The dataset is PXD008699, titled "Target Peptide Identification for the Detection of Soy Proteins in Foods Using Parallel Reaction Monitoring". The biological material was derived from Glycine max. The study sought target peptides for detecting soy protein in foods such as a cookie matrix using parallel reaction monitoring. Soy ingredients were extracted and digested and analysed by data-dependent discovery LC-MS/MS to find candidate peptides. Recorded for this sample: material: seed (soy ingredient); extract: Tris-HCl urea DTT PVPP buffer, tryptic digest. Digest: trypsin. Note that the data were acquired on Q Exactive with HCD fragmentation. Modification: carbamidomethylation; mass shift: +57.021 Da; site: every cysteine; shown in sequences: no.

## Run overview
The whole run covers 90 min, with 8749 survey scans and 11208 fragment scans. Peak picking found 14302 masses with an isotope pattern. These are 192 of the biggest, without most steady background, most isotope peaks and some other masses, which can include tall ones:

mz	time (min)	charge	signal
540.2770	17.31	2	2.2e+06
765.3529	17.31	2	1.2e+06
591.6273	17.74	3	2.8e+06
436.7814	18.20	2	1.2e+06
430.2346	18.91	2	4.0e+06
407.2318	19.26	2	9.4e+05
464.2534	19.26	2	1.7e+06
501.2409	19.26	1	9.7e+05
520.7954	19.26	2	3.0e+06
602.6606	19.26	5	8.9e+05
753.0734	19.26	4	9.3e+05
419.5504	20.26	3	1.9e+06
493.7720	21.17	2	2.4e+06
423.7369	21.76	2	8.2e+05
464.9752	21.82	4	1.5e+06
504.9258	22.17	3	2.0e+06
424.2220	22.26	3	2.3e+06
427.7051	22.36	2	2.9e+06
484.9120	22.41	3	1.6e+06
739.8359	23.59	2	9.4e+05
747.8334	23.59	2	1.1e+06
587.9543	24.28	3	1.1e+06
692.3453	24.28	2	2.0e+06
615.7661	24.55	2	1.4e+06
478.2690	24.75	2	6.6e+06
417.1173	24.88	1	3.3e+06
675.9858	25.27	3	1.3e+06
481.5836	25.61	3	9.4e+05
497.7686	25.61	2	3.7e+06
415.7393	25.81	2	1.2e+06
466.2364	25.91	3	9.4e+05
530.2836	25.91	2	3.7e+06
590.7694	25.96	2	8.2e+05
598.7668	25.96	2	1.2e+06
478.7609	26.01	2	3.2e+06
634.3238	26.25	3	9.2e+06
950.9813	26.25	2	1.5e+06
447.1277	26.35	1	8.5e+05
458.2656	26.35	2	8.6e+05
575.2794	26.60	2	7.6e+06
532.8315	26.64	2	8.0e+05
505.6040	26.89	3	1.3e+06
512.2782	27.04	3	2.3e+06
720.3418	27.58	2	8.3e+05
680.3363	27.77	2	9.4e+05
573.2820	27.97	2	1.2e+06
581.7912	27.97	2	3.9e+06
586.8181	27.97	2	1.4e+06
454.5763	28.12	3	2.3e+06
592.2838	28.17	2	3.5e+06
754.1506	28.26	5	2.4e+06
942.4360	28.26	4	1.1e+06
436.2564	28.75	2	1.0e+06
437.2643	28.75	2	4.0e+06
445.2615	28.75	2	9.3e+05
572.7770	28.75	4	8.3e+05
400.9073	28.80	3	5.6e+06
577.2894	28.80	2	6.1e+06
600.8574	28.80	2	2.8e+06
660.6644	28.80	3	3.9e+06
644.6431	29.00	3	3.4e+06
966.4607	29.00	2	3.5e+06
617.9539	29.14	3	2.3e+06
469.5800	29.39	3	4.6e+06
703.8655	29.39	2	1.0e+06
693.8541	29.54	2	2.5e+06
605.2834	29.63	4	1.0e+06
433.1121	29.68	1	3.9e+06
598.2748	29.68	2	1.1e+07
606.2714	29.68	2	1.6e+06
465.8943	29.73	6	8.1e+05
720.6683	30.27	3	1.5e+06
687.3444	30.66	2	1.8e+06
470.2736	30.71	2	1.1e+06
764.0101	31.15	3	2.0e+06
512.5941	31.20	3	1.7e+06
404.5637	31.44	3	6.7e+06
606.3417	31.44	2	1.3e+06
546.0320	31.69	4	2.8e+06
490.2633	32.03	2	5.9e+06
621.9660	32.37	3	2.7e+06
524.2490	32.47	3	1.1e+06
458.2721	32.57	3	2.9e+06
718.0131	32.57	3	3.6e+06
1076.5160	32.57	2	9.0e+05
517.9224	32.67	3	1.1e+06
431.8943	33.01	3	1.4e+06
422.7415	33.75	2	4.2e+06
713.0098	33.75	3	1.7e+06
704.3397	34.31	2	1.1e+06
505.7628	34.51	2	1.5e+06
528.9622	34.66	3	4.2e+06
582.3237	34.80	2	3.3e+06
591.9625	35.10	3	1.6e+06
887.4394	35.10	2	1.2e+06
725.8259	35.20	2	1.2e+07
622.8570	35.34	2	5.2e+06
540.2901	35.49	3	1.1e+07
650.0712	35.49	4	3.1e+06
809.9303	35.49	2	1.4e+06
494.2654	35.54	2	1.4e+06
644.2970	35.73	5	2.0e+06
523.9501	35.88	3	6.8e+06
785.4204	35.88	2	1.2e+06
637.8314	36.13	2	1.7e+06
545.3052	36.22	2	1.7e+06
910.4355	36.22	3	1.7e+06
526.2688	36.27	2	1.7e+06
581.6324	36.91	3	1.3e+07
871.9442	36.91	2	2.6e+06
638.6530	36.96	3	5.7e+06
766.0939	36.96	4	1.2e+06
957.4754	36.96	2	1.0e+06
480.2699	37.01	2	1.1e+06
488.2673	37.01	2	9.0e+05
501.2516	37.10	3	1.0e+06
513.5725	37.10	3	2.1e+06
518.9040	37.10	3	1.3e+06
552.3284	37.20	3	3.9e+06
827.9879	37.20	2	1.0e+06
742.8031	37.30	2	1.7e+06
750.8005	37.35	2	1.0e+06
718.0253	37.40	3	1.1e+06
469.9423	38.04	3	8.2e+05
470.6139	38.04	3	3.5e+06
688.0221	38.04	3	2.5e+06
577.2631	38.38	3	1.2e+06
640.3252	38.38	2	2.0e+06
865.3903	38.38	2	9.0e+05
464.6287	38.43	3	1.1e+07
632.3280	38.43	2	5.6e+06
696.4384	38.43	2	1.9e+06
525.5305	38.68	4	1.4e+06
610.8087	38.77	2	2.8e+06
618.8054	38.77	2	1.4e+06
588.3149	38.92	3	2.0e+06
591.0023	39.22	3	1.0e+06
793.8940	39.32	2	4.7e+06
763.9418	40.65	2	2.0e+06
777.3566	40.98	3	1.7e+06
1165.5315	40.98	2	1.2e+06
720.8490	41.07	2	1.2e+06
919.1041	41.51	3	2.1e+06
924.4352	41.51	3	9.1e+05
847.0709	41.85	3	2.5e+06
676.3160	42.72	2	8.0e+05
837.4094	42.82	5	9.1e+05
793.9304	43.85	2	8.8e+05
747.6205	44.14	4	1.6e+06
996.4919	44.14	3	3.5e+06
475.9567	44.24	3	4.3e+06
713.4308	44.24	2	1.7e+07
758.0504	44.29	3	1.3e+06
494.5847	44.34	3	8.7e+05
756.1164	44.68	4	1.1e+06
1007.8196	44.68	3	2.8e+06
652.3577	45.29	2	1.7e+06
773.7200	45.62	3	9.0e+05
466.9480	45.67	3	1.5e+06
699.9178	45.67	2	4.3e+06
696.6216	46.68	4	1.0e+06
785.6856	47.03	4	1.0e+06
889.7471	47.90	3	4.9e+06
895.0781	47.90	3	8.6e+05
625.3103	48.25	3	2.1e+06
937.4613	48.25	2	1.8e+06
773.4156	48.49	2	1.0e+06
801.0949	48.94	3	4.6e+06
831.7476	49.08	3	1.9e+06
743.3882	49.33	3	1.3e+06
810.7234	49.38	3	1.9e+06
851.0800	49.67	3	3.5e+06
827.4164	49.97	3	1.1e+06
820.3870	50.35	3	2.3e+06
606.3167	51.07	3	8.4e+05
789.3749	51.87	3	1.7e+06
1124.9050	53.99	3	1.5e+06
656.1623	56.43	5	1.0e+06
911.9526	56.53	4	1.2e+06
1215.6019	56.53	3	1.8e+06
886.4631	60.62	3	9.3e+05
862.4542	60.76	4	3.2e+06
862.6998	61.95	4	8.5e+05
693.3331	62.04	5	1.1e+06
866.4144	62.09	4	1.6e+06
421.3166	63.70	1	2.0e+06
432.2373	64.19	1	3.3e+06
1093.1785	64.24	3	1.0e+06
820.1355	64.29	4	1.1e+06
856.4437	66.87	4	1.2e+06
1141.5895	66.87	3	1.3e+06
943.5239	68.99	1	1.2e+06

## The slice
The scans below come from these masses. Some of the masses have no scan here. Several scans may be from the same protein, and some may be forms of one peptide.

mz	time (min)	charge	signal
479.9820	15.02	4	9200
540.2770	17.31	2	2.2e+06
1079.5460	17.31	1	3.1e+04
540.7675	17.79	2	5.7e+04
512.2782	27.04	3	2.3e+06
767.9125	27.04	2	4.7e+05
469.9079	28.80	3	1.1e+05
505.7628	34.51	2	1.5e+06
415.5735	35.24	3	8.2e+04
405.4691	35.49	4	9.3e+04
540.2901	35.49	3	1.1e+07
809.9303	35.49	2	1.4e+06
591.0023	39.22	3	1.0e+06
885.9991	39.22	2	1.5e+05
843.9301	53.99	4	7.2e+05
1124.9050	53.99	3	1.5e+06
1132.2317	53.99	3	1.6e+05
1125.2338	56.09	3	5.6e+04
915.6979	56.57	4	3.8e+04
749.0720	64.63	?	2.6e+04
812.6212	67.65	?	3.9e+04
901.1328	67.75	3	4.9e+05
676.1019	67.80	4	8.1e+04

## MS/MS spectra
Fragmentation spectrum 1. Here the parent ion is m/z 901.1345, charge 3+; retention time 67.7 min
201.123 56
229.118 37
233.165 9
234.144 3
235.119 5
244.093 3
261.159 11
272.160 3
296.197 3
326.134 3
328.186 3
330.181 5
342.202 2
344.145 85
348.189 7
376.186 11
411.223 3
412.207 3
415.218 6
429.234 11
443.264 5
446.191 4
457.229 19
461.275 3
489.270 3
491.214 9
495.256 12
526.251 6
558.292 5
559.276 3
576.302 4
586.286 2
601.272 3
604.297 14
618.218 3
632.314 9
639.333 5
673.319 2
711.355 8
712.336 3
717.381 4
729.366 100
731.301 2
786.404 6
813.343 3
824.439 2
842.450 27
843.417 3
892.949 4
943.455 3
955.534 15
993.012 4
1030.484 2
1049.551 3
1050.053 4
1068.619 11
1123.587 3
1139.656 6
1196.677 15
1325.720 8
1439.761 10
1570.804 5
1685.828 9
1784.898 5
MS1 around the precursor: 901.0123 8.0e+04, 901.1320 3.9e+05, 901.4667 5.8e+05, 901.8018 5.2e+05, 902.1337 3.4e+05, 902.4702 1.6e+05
Fragment matches: {"729.366": "y6", "344.145": "b3", "201.123": "a2", "229.118": "b2", "842.450": "y7", "457.229": "b4", "955.534": "y8", "1196.677": "y11", "604.297": "b5", "495.256": "y4", "1068.619": "y9", "376.186": "internal-DIF", "261.159": "internal-IF", "429.234": "a4", "1439.761": "y13", "1685.828": "y15", "632.314": "y5", "233.165": "internal-IF-CO", "1325.720": "y12", "711.355": "y6-H2O", "348.189": "y3", "786.404": "b7-H2O", "1139.656": "y10", "415.218": "internal-SIVD", "330.181": "y3-H2O", "1570.804": "y14", "235.119": "internal-PH", "1784.898": "y16", "717.381": "b6", "993.012": "y18++", "576.302": "a5", "892.949": "y16++", "1050.053": "y19++ isotope", "712.336": "y6-NH3", "326.134": "b3-H2O", "328.186": "internal-IVD", "244.093": "internal-NE", "843.417": "y15++", "489.270": "internal-LDIF", "234.144": "y2", "1049.551": "y19++", "461.275": "internal-IFLS", "586.286": "b5-H2O", "342.202": "internal-LDI", "824.439": "y7-H2O"}
ID: DLDIFLSIVDMNEGALLLPHFNSK [0.99]

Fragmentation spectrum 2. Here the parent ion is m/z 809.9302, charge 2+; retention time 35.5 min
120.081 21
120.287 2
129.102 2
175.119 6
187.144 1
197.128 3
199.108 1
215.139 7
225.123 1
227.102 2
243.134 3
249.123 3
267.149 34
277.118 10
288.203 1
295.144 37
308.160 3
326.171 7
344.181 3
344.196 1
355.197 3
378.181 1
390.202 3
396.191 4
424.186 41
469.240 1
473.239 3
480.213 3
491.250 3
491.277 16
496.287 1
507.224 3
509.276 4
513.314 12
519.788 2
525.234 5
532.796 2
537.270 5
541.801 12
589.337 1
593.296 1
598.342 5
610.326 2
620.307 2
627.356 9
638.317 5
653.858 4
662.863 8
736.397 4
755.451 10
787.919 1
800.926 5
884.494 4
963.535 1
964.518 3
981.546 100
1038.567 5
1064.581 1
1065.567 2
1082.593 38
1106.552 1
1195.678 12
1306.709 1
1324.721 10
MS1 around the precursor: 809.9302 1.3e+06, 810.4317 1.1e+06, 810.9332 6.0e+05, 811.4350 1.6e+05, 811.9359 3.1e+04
Fragment matches: {"981.546": "y8", "424.186": "b3", "1082.593": "y9", "295.144": "b2", "267.149": "a2", "120.081": "Imm-F", "491.277": "y8++", "513.314": "y4", "541.801": "y9++", "1195.678": "y10", "1324.721": "y11", "277.118": "internal-FE", "755.451": "y6", "627.356": "y5", "662.863": "y11++", "215.139": "internal-IT", "326.171": "internal-EIT-H2O", "175.119": "y1", "638.317": "b5", "598.342": "y10++", "800.926": "precursor-H2O++", "537.270": "b4", "509.276": "a4", "653.858": "y11-H2O++", "396.191": "a3", "736.397": "y12++", "884.494": "y7", "344.181": "internal-EIT", "964.518": "y8-NH3", "249.123": "internal-FE-CO", "355.197": "internal-PEK", "197.128": "internal-IT-H2O", "491.250": "internal-FEIT", "390.202": "internal-FEI", "243.134": "internal-EI", "227.102": "internal-PE", "532.796": "y9-H2O++", "610.326": "y5-NH3", "1065.567": "y9-NH3", "620.307": "b5-H2O", "1306.709": "y11-H2O", "1064.581": "y9-H2O", "469.240": "internal-PEKN", "187.144": "internal-IT-CO", "963.535": "y8-H2O", "496.287": "y4-NH3", "589.337": "y10-H2O++", "288.203": "y2", "199.108": "internal-TP", "1106.552": "b9", "225.123": "internal-EI-H2O", "593.296": "b10-H2O++"}
ID: FFEITPEKNPQLR [0.99]

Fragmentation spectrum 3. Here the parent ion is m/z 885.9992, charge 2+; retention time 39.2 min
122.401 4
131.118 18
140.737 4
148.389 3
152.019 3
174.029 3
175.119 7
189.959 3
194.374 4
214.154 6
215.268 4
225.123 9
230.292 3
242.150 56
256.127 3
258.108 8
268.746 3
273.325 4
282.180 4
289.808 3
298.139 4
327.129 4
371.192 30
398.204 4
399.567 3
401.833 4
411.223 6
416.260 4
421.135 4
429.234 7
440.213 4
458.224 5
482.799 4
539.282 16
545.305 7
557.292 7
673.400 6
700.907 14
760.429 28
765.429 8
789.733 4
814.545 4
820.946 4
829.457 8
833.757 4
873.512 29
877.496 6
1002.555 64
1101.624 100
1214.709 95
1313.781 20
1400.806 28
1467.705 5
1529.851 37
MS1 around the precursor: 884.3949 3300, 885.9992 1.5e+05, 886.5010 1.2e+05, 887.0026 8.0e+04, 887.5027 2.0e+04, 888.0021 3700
Fragment matches: {"1101.624": "y9", "1214.709": "y10", "1002.555": "y8", "242.150": "b2", "1529.851": "y13", "371.192": "b3", "873.512": "y7", "1400.806": "y12", "760.429": "y6", "1313.781": "y11", "539.282": "b5-H2O", "700.907": "y12++", "225.123": "b2-NH3", "258.108": "internal-QE", "829.457": "y14++", "765.429": "y13++", "429.234": "internal-ESVI", "557.292": "b5", "175.119": "y1", "545.305": "y4", "673.400": "y5", "214.154": "a2", "458.224": "b4", "440.213": "b4-H2O", "416.260": "y3", "820.946": "y14-NH3++"}
ID: LQESVIVEISKEQIR [0.99]

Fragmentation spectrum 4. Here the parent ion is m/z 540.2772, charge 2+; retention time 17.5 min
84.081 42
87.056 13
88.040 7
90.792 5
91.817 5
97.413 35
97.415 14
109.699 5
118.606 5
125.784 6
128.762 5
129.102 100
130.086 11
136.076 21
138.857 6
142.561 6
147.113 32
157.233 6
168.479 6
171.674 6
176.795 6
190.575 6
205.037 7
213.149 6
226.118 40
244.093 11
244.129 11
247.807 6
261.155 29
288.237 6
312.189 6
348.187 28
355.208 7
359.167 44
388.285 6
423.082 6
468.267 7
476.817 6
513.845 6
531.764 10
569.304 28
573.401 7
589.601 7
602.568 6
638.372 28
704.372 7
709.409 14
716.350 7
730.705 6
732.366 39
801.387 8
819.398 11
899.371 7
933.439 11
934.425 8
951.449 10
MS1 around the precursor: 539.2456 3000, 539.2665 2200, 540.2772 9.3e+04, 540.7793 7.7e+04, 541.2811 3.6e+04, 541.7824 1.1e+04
Fragment matches: {"129.102": "y1-H2O", "359.167": "b3", "84.081": "Imm-K-NH3", "732.366": "b6", "147.113": "y1", "261.155": "y2", "569.304": "b5", "348.187": "y3", "136.076": "Imm-Y", "87.056": "Imm-N", "130.086": "y1-NH3", "819.398": "b7", "933.439": "b8", "244.129": "y2-NH3", "531.764": "precursor-NH3++", "801.387": "b7-H2O", "88.040": "Imm-D", "704.372": "a6"}
ID: SRDPIYSNK [0.99]

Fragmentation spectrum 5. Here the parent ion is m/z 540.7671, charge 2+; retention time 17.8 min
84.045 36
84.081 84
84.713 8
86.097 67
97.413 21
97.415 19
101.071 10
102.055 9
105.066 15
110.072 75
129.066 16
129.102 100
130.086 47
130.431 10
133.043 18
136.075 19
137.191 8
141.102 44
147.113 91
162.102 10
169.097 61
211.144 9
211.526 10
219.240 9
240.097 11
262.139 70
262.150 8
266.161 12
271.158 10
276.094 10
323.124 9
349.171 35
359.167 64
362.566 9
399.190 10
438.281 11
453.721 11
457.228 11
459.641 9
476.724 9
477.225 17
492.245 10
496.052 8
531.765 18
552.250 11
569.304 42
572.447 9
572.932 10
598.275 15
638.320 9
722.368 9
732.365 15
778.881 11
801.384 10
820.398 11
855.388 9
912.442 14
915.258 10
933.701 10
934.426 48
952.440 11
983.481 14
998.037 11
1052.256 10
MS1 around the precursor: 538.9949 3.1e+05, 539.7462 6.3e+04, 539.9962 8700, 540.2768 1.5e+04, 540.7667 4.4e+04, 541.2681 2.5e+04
Relative to scan 4, this peptide measures about 0.98 Da heavier. The peaks in common include scan 4's b3, b5, b6 and y1. Shifted by that mass: that scan's b8 to 934.426, y2 to 262.139, y3 to 349.171.
Fragment matches: {"129.102": "y1-H2O", "147.113": "y1", "84.081": "Imm-K-NH3", "262.139": "y2", "86.097": "Imm-L/I", "359.167": "b3", "934.426": "b8", "130.086": "y1-NH3", "569.304": "b5", "349.171": "y3", "136.075": "Imm-Y", "531.765": "precursor-H2O++", "732.365": "b6", "801.384": "b7-H2O", "722.368": "y6"}
ID: SRDPIYSN(deam)K [0.99]

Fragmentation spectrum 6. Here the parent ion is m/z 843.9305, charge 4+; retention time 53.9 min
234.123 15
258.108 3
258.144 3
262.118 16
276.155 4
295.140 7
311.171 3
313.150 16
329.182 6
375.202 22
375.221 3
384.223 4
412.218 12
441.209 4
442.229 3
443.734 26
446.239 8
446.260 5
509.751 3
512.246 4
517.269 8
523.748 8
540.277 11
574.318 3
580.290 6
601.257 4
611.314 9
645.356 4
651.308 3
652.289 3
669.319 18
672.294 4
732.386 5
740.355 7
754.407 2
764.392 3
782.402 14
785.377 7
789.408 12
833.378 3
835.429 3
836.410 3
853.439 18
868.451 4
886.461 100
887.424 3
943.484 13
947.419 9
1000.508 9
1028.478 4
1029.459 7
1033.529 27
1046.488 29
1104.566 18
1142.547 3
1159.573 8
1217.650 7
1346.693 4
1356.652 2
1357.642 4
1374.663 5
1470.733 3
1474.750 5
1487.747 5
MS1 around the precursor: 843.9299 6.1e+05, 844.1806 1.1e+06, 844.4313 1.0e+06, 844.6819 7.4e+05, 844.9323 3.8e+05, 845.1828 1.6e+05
Fragment matches: {"886.461": "y9", "1046.488": "b10", "1033.529": "y10", "443.734": "y9++", "375.202": "b3", "669.319": "internal-PSQVQE", "1104.566": "y11", "262.118": "b2", "313.150": "internal-PSQ", "234.123": "a2", "943.484": "y18++", "412.218": "internal-PSQV", "789.408": "y8", "540.277": "internal-PSQVQ", "947.419": "b9", "517.269": "y10++", "1159.573": "b11", "446.239": "b4", "1217.650": "y12", "295.140": "internal-PSQ-H2O", "1029.459": "b10-NH3", "329.182": "internal-ISQ", "446.260": "y4", "1474.750": "y14", "732.386": "y7", "1374.663": "b13", "1487.747": "b14", "1346.693": "y13", "441.209": "internal-PGSAQ", "276.155": "y2", "645.356": "y6", "1357.642": "b13-NH3", "868.451": "y9-H2O", "1028.478": "b10-H2O", "512.246": "internal-PGSAQA", "258.144": "y2-H2O", "375.221": "y3", "574.318": "y5", "311.171": "internal-ISQ-H2O", "442.229": "internal-DNVI", "833.378": "b8", "1142.547": "b11-NH3", "258.108": "internal-QE", "1356.652": "b13-H2O"}
ID: NFLAGSQDNVISQIPSQVQELAFPGSAQAVEK [0.99]

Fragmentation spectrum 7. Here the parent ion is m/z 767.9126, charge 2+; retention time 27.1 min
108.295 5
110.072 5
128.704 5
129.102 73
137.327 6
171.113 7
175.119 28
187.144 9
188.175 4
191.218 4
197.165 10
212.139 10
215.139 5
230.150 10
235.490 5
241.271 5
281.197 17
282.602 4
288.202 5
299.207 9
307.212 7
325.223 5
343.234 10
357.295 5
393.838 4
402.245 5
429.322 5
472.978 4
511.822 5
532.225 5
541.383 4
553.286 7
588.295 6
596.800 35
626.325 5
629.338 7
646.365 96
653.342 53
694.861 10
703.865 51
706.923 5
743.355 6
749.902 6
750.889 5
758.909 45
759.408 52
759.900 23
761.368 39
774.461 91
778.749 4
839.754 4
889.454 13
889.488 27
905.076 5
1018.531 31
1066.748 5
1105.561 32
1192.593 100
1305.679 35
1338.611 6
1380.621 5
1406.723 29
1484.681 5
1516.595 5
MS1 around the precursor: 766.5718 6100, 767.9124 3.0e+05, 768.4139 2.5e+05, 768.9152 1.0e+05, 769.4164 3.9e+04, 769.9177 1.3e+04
Fragment matches: {"1192.593": "y10", "646.365": "y5", "774.461": "y6", "653.342": "y11++", "759.408": "precursor-NH3++", "703.865": "y12++", "758.909": "precursor-H2O++", "761.368": "b7", "1305.679": "y11", "596.800": "y10++", "1105.561": "y9", "1018.531": "y8", "1406.723": "y12", "175.119": "y1", "889.488": "y7", "889.454": "b8", "343.234": "b3", "230.150": "b2", "694.861": "y12-H2O++", "212.139": "b2-H2O", "187.144": "internal-TI-CO", "629.338": "y5-NH3", "553.286": "y9++", "743.355": "b7-H2O", "215.139": "internal-TI", "288.202": "y2", "402.245": "y3", "325.223": "b3-H2O"}
ID: KTISSEDKPFNLR [0.99]

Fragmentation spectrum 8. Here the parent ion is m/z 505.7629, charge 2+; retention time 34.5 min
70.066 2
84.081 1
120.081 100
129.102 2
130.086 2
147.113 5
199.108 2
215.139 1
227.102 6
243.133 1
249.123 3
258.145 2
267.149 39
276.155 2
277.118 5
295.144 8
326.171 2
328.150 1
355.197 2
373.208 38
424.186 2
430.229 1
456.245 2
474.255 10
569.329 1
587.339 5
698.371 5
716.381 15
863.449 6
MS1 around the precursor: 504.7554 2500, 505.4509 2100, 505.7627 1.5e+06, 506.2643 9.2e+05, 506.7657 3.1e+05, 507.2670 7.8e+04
Against scan 2, this peptide measures about 608.33 Da lighter. The peaks in common include scan 2's b2 and b3. Moved by the same mass: scan 2's y6 to 147.113 (y1 here), y7 to 276.155 (y2 here), y8 to 373.208 (y3 here), y9 to 474.255 (y4 here), y10 to 587.339 (y5 here).
Fragment matches: {"120.081": "Imm-F", "267.149": "a2", "373.208": "y3", "716.381": "y6", "474.255": "y4", "295.144": "b2", "227.102": "internal-PE", "863.449": "y7", "698.371": "y6-H2O", "587.339": "y5", "147.113": "y1", "277.118": "internal-FE", "249.123": "internal-FE-CO", "276.155": "y2", "355.197": "y3-H2O", "199.108": "internal-TP", "129.102": "y1-H2O", "70.066": "Imm-P", "424.186": "b3", "258.145": "y2-H2O", "456.245": "y4-H2O", "130.086": "y1-NH3", "569.329": "y5-H2O", "328.150": "internal-TPE", "215.139": "internal-IT", "84.081": "Imm-K-NH3", "243.133": "internal-EI"}
ID: FFEITPEK [0.99]

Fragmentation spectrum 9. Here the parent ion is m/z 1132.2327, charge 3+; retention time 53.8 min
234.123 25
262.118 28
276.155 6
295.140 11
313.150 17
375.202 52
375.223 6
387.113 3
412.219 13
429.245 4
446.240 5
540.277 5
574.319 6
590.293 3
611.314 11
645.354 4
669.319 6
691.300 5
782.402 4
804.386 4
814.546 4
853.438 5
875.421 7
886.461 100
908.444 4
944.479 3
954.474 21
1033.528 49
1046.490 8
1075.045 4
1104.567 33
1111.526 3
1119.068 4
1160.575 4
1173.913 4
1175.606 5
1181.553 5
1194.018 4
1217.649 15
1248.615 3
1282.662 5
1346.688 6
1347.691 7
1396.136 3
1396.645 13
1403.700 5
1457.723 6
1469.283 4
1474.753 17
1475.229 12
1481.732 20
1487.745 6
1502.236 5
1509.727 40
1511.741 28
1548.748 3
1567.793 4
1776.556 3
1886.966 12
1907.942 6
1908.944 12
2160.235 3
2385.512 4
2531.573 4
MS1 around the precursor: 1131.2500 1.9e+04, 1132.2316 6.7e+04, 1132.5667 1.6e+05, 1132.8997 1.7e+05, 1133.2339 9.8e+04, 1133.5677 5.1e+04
Fragment matches: -
ID: no peptide assigned

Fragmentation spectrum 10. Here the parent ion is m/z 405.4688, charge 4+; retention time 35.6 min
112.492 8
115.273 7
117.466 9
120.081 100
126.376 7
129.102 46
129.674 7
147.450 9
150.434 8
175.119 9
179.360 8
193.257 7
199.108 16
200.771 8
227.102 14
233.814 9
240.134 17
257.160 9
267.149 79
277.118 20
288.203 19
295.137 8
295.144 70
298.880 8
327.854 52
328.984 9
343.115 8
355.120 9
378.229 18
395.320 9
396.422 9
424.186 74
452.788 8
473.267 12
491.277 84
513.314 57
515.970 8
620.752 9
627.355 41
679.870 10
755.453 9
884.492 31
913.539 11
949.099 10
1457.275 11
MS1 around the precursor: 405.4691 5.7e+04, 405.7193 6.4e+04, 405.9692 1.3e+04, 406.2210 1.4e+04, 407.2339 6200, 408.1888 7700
The same neutral mass as scan 2, in a different charge state and at about the same time. Shared peaks include that scan's b3, y1, y2, y4, y5, y6, y7 and y8++.
Fragment matches: {"120.081": "Imm-F", "491.277": "y8++", "267.149": "a2", "424.186": "b3", "295.144": "b2", "513.314": "y4", "327.854": "y8+++", "627.355": "y5", "884.492": "y7", "277.118": "internal-FE", "288.203": "y2", "378.229": "y6++", "199.108": "internal-TP", "227.102": "internal-PE", "755.453": "y6", "257.160": "y4++", "175.119": "y1"}
ID: FFEITPEKNPQLR [0.99]

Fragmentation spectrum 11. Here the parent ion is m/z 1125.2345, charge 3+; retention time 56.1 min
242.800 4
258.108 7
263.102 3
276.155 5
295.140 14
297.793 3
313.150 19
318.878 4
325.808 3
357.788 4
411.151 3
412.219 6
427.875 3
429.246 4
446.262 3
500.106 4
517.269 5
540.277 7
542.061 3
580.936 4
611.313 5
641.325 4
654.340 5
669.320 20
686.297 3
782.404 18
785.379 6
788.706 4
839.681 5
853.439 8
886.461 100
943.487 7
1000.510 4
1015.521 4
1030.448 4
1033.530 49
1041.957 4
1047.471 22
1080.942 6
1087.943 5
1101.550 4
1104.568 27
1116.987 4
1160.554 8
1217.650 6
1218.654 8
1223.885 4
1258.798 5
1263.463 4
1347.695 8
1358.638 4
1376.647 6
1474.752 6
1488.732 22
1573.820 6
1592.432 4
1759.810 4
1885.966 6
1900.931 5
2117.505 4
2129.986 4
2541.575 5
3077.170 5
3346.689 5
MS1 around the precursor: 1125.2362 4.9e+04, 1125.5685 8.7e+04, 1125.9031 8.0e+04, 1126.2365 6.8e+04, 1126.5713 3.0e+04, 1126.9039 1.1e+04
Against scan 6, the neutral mass is about 0.99 Da heavier. Shared peaks include that scan's y4, y9, y10, y10++, y11, y12, y14 and y18++. Shifted by that mass: that scan's b2 to 263.102, b10 to 1047.471, b11 to 1160.554, b14 to 1488.732.
Fragment matches: {"886.461": "y9", "1033.530": "y10", "1104.568": "y11", "1047.471": "b10", "1488.732": "b14", "669.320": "internal-PSQVQE", "313.150": "internal-PSQ", "295.140": "internal-PSQ-H2O", "1160.554": "b11", "1218.654": "y12 isotope", "258.108": "internal-QE", "943.487": "y18++", "540.277": "internal-PSQVQ", "412.219": "internal-PSQV", "1217.650": "y12", "1474.752": "y14", "1573.820": "y15", "1885.966": "y18", "276.155": "y2", "517.269": "y10++", "1030.448": "b10-NH3", "429.246": "internal-LAFP", "1015.521": "y10-H2O", "263.102": "b2", "446.262": "y4"}
ID: N(deam)FLAGSQDNVISQIPSQVQELAFPGSAQAVEK [0.75]; alternatively NFLAGSQDN(deam)VISQIPSQVQELAFPGSAQAVEK [0.05]
The doubt is over which residue is modified.

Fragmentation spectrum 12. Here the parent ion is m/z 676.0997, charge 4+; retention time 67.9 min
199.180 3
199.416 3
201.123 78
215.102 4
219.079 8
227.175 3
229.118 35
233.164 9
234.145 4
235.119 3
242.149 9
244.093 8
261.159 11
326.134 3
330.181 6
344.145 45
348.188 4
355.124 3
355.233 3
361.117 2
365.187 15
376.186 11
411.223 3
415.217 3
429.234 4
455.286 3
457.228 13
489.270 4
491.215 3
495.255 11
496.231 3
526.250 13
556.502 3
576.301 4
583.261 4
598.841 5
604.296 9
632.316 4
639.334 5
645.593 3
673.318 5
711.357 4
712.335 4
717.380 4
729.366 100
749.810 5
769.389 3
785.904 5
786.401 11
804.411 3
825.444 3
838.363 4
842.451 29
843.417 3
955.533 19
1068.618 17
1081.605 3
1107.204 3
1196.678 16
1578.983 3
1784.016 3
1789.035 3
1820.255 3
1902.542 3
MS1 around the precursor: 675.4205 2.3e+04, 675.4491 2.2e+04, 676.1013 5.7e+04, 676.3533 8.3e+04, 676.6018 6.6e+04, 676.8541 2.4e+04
The same neutral mass as scan 1, at another charge and at about the same time. Recurring here: scan 1's y4, y5, y6, y7, y8, y9, y11 and y15++.
Fragment matches: {"729.366": "y6", "201.123": "a2", "344.145": "b3", "229.118": "b2", "842.451": "y7", "955.533": "y8", "1068.618": "y9", "1196.678": "y11", "365.187": "y6++", "457.228": "b4", "376.186": "internal-DIF", "261.159": "internal-IF", "495.255": "y4", "786.401": "b7-H2O", "242.149": "internal-GAL", "604.296": "b5", "233.164": "internal-IF-CO", "244.093": "internal-NE", "785.904": "y14++", "598.841": "y11++", "429.234": "a4", "234.145": "y2", "583.261": "internal-PHFNS", "712.335": "y6-NH3", "489.270": "internal-LDIF", "215.102": "internal-VD", "717.380": "b6", "576.301": "a5", "632.316": "y5", "711.357": "y6-H2O", "348.188": "y3", "843.417": "y15++", "804.411": "b7", "355.233": "internal-GALL", "326.134": "b3-H2O", "235.119": "internal-PH", "415.217": "internal-SIVD", "199.180": "internal-LL-CO", "227.175": "internal-LL", "496.231": "internal-PHFN", "361.117": "internal-DMN"}
ID: DLDIFLSIVDMNEGALLLPHFNSK [0.99]

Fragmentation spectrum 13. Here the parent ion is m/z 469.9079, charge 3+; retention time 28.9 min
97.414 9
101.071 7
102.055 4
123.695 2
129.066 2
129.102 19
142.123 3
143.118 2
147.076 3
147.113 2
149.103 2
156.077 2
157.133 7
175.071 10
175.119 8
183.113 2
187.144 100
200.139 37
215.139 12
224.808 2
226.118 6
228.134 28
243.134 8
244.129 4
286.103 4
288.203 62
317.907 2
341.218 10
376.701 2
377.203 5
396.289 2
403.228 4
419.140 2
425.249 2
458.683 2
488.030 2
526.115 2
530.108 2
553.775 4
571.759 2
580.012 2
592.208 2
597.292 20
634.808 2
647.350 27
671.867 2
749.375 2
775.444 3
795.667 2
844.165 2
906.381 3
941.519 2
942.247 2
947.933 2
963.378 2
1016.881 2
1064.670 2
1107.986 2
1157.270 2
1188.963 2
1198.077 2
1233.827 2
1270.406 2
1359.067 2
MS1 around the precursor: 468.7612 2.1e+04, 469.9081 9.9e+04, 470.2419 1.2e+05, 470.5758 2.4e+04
Relative to scan 7, this peptide measures about 127.11 Da lighter. Shared peaks include that scan's y1 and y2. Moved by the same mass: that scan's y6 to 647.350 (y5 here).
Fragment matches: {"187.144": "a2", "288.203": "y2", "647.350": "y5", "597.292": "y10++", "215.139": "b2", "175.071": "internal-SS", "175.119": "y1", "244.129": "internal-DK", "102.055": "Imm-E", "553.775": "y9++", "403.228": "y3", "147.076": "internal-SS-CO", "775.444": "y6", "419.140": "internal-SSED"}
ID: TISSEDKPFN(deam)LR [0.99]

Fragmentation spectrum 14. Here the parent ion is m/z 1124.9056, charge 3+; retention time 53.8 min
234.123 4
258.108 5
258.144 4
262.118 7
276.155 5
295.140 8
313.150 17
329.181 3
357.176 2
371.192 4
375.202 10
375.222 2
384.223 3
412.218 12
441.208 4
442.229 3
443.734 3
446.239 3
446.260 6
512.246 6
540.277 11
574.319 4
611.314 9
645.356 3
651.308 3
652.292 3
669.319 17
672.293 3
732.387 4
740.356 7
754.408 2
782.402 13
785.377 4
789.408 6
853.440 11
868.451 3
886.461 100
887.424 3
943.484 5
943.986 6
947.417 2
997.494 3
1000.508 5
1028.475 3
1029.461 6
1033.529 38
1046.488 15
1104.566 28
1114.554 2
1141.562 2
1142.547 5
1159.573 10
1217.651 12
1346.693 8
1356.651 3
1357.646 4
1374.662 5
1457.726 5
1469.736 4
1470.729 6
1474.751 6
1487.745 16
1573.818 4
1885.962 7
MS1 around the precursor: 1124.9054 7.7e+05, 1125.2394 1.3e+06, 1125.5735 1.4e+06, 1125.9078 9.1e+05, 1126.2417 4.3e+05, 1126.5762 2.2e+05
Same neutral mass as scan 6, in a different charge state and at about the same time. Recurring here: that scan's y9, y9++, y10, y11, y12, y13, y14 and y18++.
Fragment matches: {"886.461": "y9", "1033.529": "y10", "1104.566": "y11", "669.319": "internal-PSQVQE", "313.150": "internal-PSQ", "1487.745": "b14", "1046.488": "b10", "412.218": "internal-PSQV", "1217.651": "y12", "540.277": "internal-PSQVQ", "375.202": "b3", "1159.573": "b11", "1346.693": "y13", "295.140": "internal-PSQ-H2O", "1885.962": "y18", "262.118": "b2", "789.408": "y8", "1474.751": "y14", "943.986": "y18++ isotope", "1470.729": "b14-NH3", "1029.461": "b10-NH3", "446.260": "y4", "512.246": "internal-PGSAQA", "276.155": "y2", "1142.547": "b11-NH3", "1374.662": "b13", "943.484": "y18++", "1457.726": "y14-NH3", "258.108": "internal-QE", "371.192": "internal-QEL", "234.123": "a2", "1469.736": "b14-H2O", "1573.818": "y15", "441.208": "internal-PGSAQ", "732.387": "y7", "574.319": "y5", "258.144": "y2-H2O", "1357.646": "b13-NH3", "443.734": "y9++", "1356.651": "b13-H2O", "329.181": "internal-ISQ", "868.451": "y9-H2O", "1028.475": "b10-H2O", "442.229": "internal-DNVI", "446.239": "b4", "645.356": "y6", "375.222": "y3", "1141.562": "b11-H2O", "357.176": "internal-VQE", "947.417": "b9"}
ID: NFLAGSQDNVISQIPSQVQELAFPGSAQAVEK [0.99]

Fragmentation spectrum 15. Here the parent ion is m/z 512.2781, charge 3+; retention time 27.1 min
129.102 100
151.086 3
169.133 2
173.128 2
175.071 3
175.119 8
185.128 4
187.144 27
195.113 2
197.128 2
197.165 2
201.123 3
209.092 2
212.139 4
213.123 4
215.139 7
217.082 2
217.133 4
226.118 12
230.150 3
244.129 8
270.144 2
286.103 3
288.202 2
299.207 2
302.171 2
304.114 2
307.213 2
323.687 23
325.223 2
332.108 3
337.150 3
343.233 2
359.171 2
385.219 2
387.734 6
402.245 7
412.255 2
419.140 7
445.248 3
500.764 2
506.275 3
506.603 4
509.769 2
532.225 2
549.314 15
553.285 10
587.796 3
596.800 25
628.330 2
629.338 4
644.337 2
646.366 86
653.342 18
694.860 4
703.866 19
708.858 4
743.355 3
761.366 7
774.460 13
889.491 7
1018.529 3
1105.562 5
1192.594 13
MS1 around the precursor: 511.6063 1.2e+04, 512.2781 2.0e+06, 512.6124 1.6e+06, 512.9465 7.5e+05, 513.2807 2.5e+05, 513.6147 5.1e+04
Same neutral mass as scan 7, in a different charge state and at about the same time. The peaks in common include that scan's y7, y8, y9, y9++, y10, y10++, y11++ and y12++.
Fragment matches: {"646.366": "y5", "187.144": "internal-TI-CO", "596.800": "y10++", "323.687": "y5++", "703.866": "y12++", "653.342": "y11++", "549.314": "y4", "1192.594": "y10", "774.460": "y6", "553.285": "y9++", "175.119": "y1", "244.129": "internal-DK", "215.139": "internal-TI", "402.245": "y3", "761.366": "b7", "419.140": "internal-SSED", "889.491": "y7", "387.734": "y6++", "1105.562": "y9", "506.603": "precursor-NH3+++", "213.123": "b2-NH3", "694.860": "y12-H2O++", "629.338": "y5-NH3", "212.139": "b2-H2O", "230.150": "b2", "286.103": "internal-SSE-H2O", "587.796": "y10-H2O++", "445.248": "y7++", "1018.529": "y8", "175.071": "internal-SS", "201.123": "internal-IS", "332.108": "internal-SED", "506.275": "precursor-H2O+++", "743.355": "b7-H2O", "343.233": "b3", "644.337": "y11-H2O++", "302.171": "internal-TIS", "217.082": "internal-SE", "628.330": "b6-H2O", "288.202": "y2", "173.128": "internal-IS-CO", "197.128": "internal-TI-H2O", "385.219": "y3-NH3", "509.769": "y8++", "359.171": "internal-PFN", "304.114": "internal-SSE", "412.255": "b4-H2O", "500.764": "y8-H2O++", "325.223": "b3-H2O"}
ID: KTISSEDKPFNLR [0.99]

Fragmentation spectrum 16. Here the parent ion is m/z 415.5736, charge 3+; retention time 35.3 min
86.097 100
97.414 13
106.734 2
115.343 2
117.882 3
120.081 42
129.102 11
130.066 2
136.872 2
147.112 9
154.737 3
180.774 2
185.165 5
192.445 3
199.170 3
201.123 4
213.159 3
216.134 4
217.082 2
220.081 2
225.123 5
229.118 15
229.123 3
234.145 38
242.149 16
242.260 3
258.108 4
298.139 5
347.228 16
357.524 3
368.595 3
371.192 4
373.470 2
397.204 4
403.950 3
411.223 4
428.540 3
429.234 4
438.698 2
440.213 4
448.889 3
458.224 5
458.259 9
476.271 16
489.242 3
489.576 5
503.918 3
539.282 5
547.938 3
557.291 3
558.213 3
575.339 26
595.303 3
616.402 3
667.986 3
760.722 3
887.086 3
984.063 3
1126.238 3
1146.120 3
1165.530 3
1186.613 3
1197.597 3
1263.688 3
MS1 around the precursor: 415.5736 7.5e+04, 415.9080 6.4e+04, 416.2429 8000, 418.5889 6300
Compared with scan 3, the neutral mass is about 526.28 Da lighter. Recurring here: scan 3's b2, b3, b4 and b5. Moved by the same mass: scan 3's y5 to 147.112 (y1 here), y6 to 234.145 (y2 here), y7 to 347.228 (y3 here), y8 to 476.271 (y4 here), y9 to 575.339 (y5 here).
Fragment matches: {"86.097": "Imm-L/I", "234.145": "y2", "575.339": "y5", "476.271": "y4", "347.228": "y3", "242.149": "b2", "229.118": "internal-VE", "129.102": "y1-H2O", "147.112": "y1", "458.259": "y4-H2O", "458.224": "b4", "185.165": "internal-VI-CO", "539.282": "b5-H2O", "225.123": "b2-NH3", "440.213": "b4-H2O", "429.234": "internal-ESVI", "371.192": "b3", "216.134": "y2-H2O", "201.123": "internal-IS", "258.108": "internal-QE", "557.291": "b5", "213.159": "internal-VI", "217.082": "internal-ES"}
ID: LQESVIVEISK [0.99]

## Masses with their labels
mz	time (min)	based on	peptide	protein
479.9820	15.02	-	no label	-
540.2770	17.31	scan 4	SRDPIYSNK	CG-3 (or a close relative)
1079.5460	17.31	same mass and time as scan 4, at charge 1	SRDPIYSNK	CG-3 (or a close relative)
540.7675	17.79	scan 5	SRDPIYSN(deam)K	CG-3 (or a close relative)
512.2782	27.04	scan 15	KTISSEDKPFNLR	CG-3 (or a close relative)
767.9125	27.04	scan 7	KTISSEDKPFNLR	CG-3 (or a close relative)
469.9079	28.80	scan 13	TISSEDKPFN(deam)LR	CG-3 (or a close relative)
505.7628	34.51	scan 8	FFEITPEK	CG-3 (or a close relative)
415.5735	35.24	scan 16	LQESVIVEISK	CG-3 (or a close relative)
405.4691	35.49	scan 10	FFEITPEKNPQLR	CG-3 (or a close relative)
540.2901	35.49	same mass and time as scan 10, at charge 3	FFEITPEKNPQLR	CG-3 (or a close relative)
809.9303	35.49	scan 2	FFEITPEKNPQLR	CG-3 (or a close relative)
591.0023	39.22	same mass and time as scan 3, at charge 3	LQESVIVEISKEQIR	CG-3
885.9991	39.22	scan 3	LQESVIVEISKEQIR	CG-3
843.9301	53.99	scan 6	NFLAGSQDNVISQIPSQVQELAFPGSAQAVEK	CG-3
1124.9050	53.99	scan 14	NFLAGSQDNVISQIPSQVQELAFPGSAQAVEK	CG-3
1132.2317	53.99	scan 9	no label	-
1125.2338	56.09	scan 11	N(deam)FLAGSQDNVISQIPSQVQELAFPGSAQAVEK (site uncertain)	CG-3
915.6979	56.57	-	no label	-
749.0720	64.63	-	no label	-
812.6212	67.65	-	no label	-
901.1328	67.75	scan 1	DLDIFLSIVDMNEGALLLPHFNSK	CG-3
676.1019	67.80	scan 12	DLDIFLSIVDMNEGALLLPHFNSK	CG-3

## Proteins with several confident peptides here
- Scans 1, 2, 3, 4, 5, 6, 7, 8, 10, 11, 12, 13, 14, 15 and 16: 9 peptides of Beta-conglycinin alpha subunit 1 (CG-3, P0DO16). These scans cover residues 371-385, 397-418, 422-458 and 537-568 of its 605 residues. 6 of the peptides could also come from a close relative.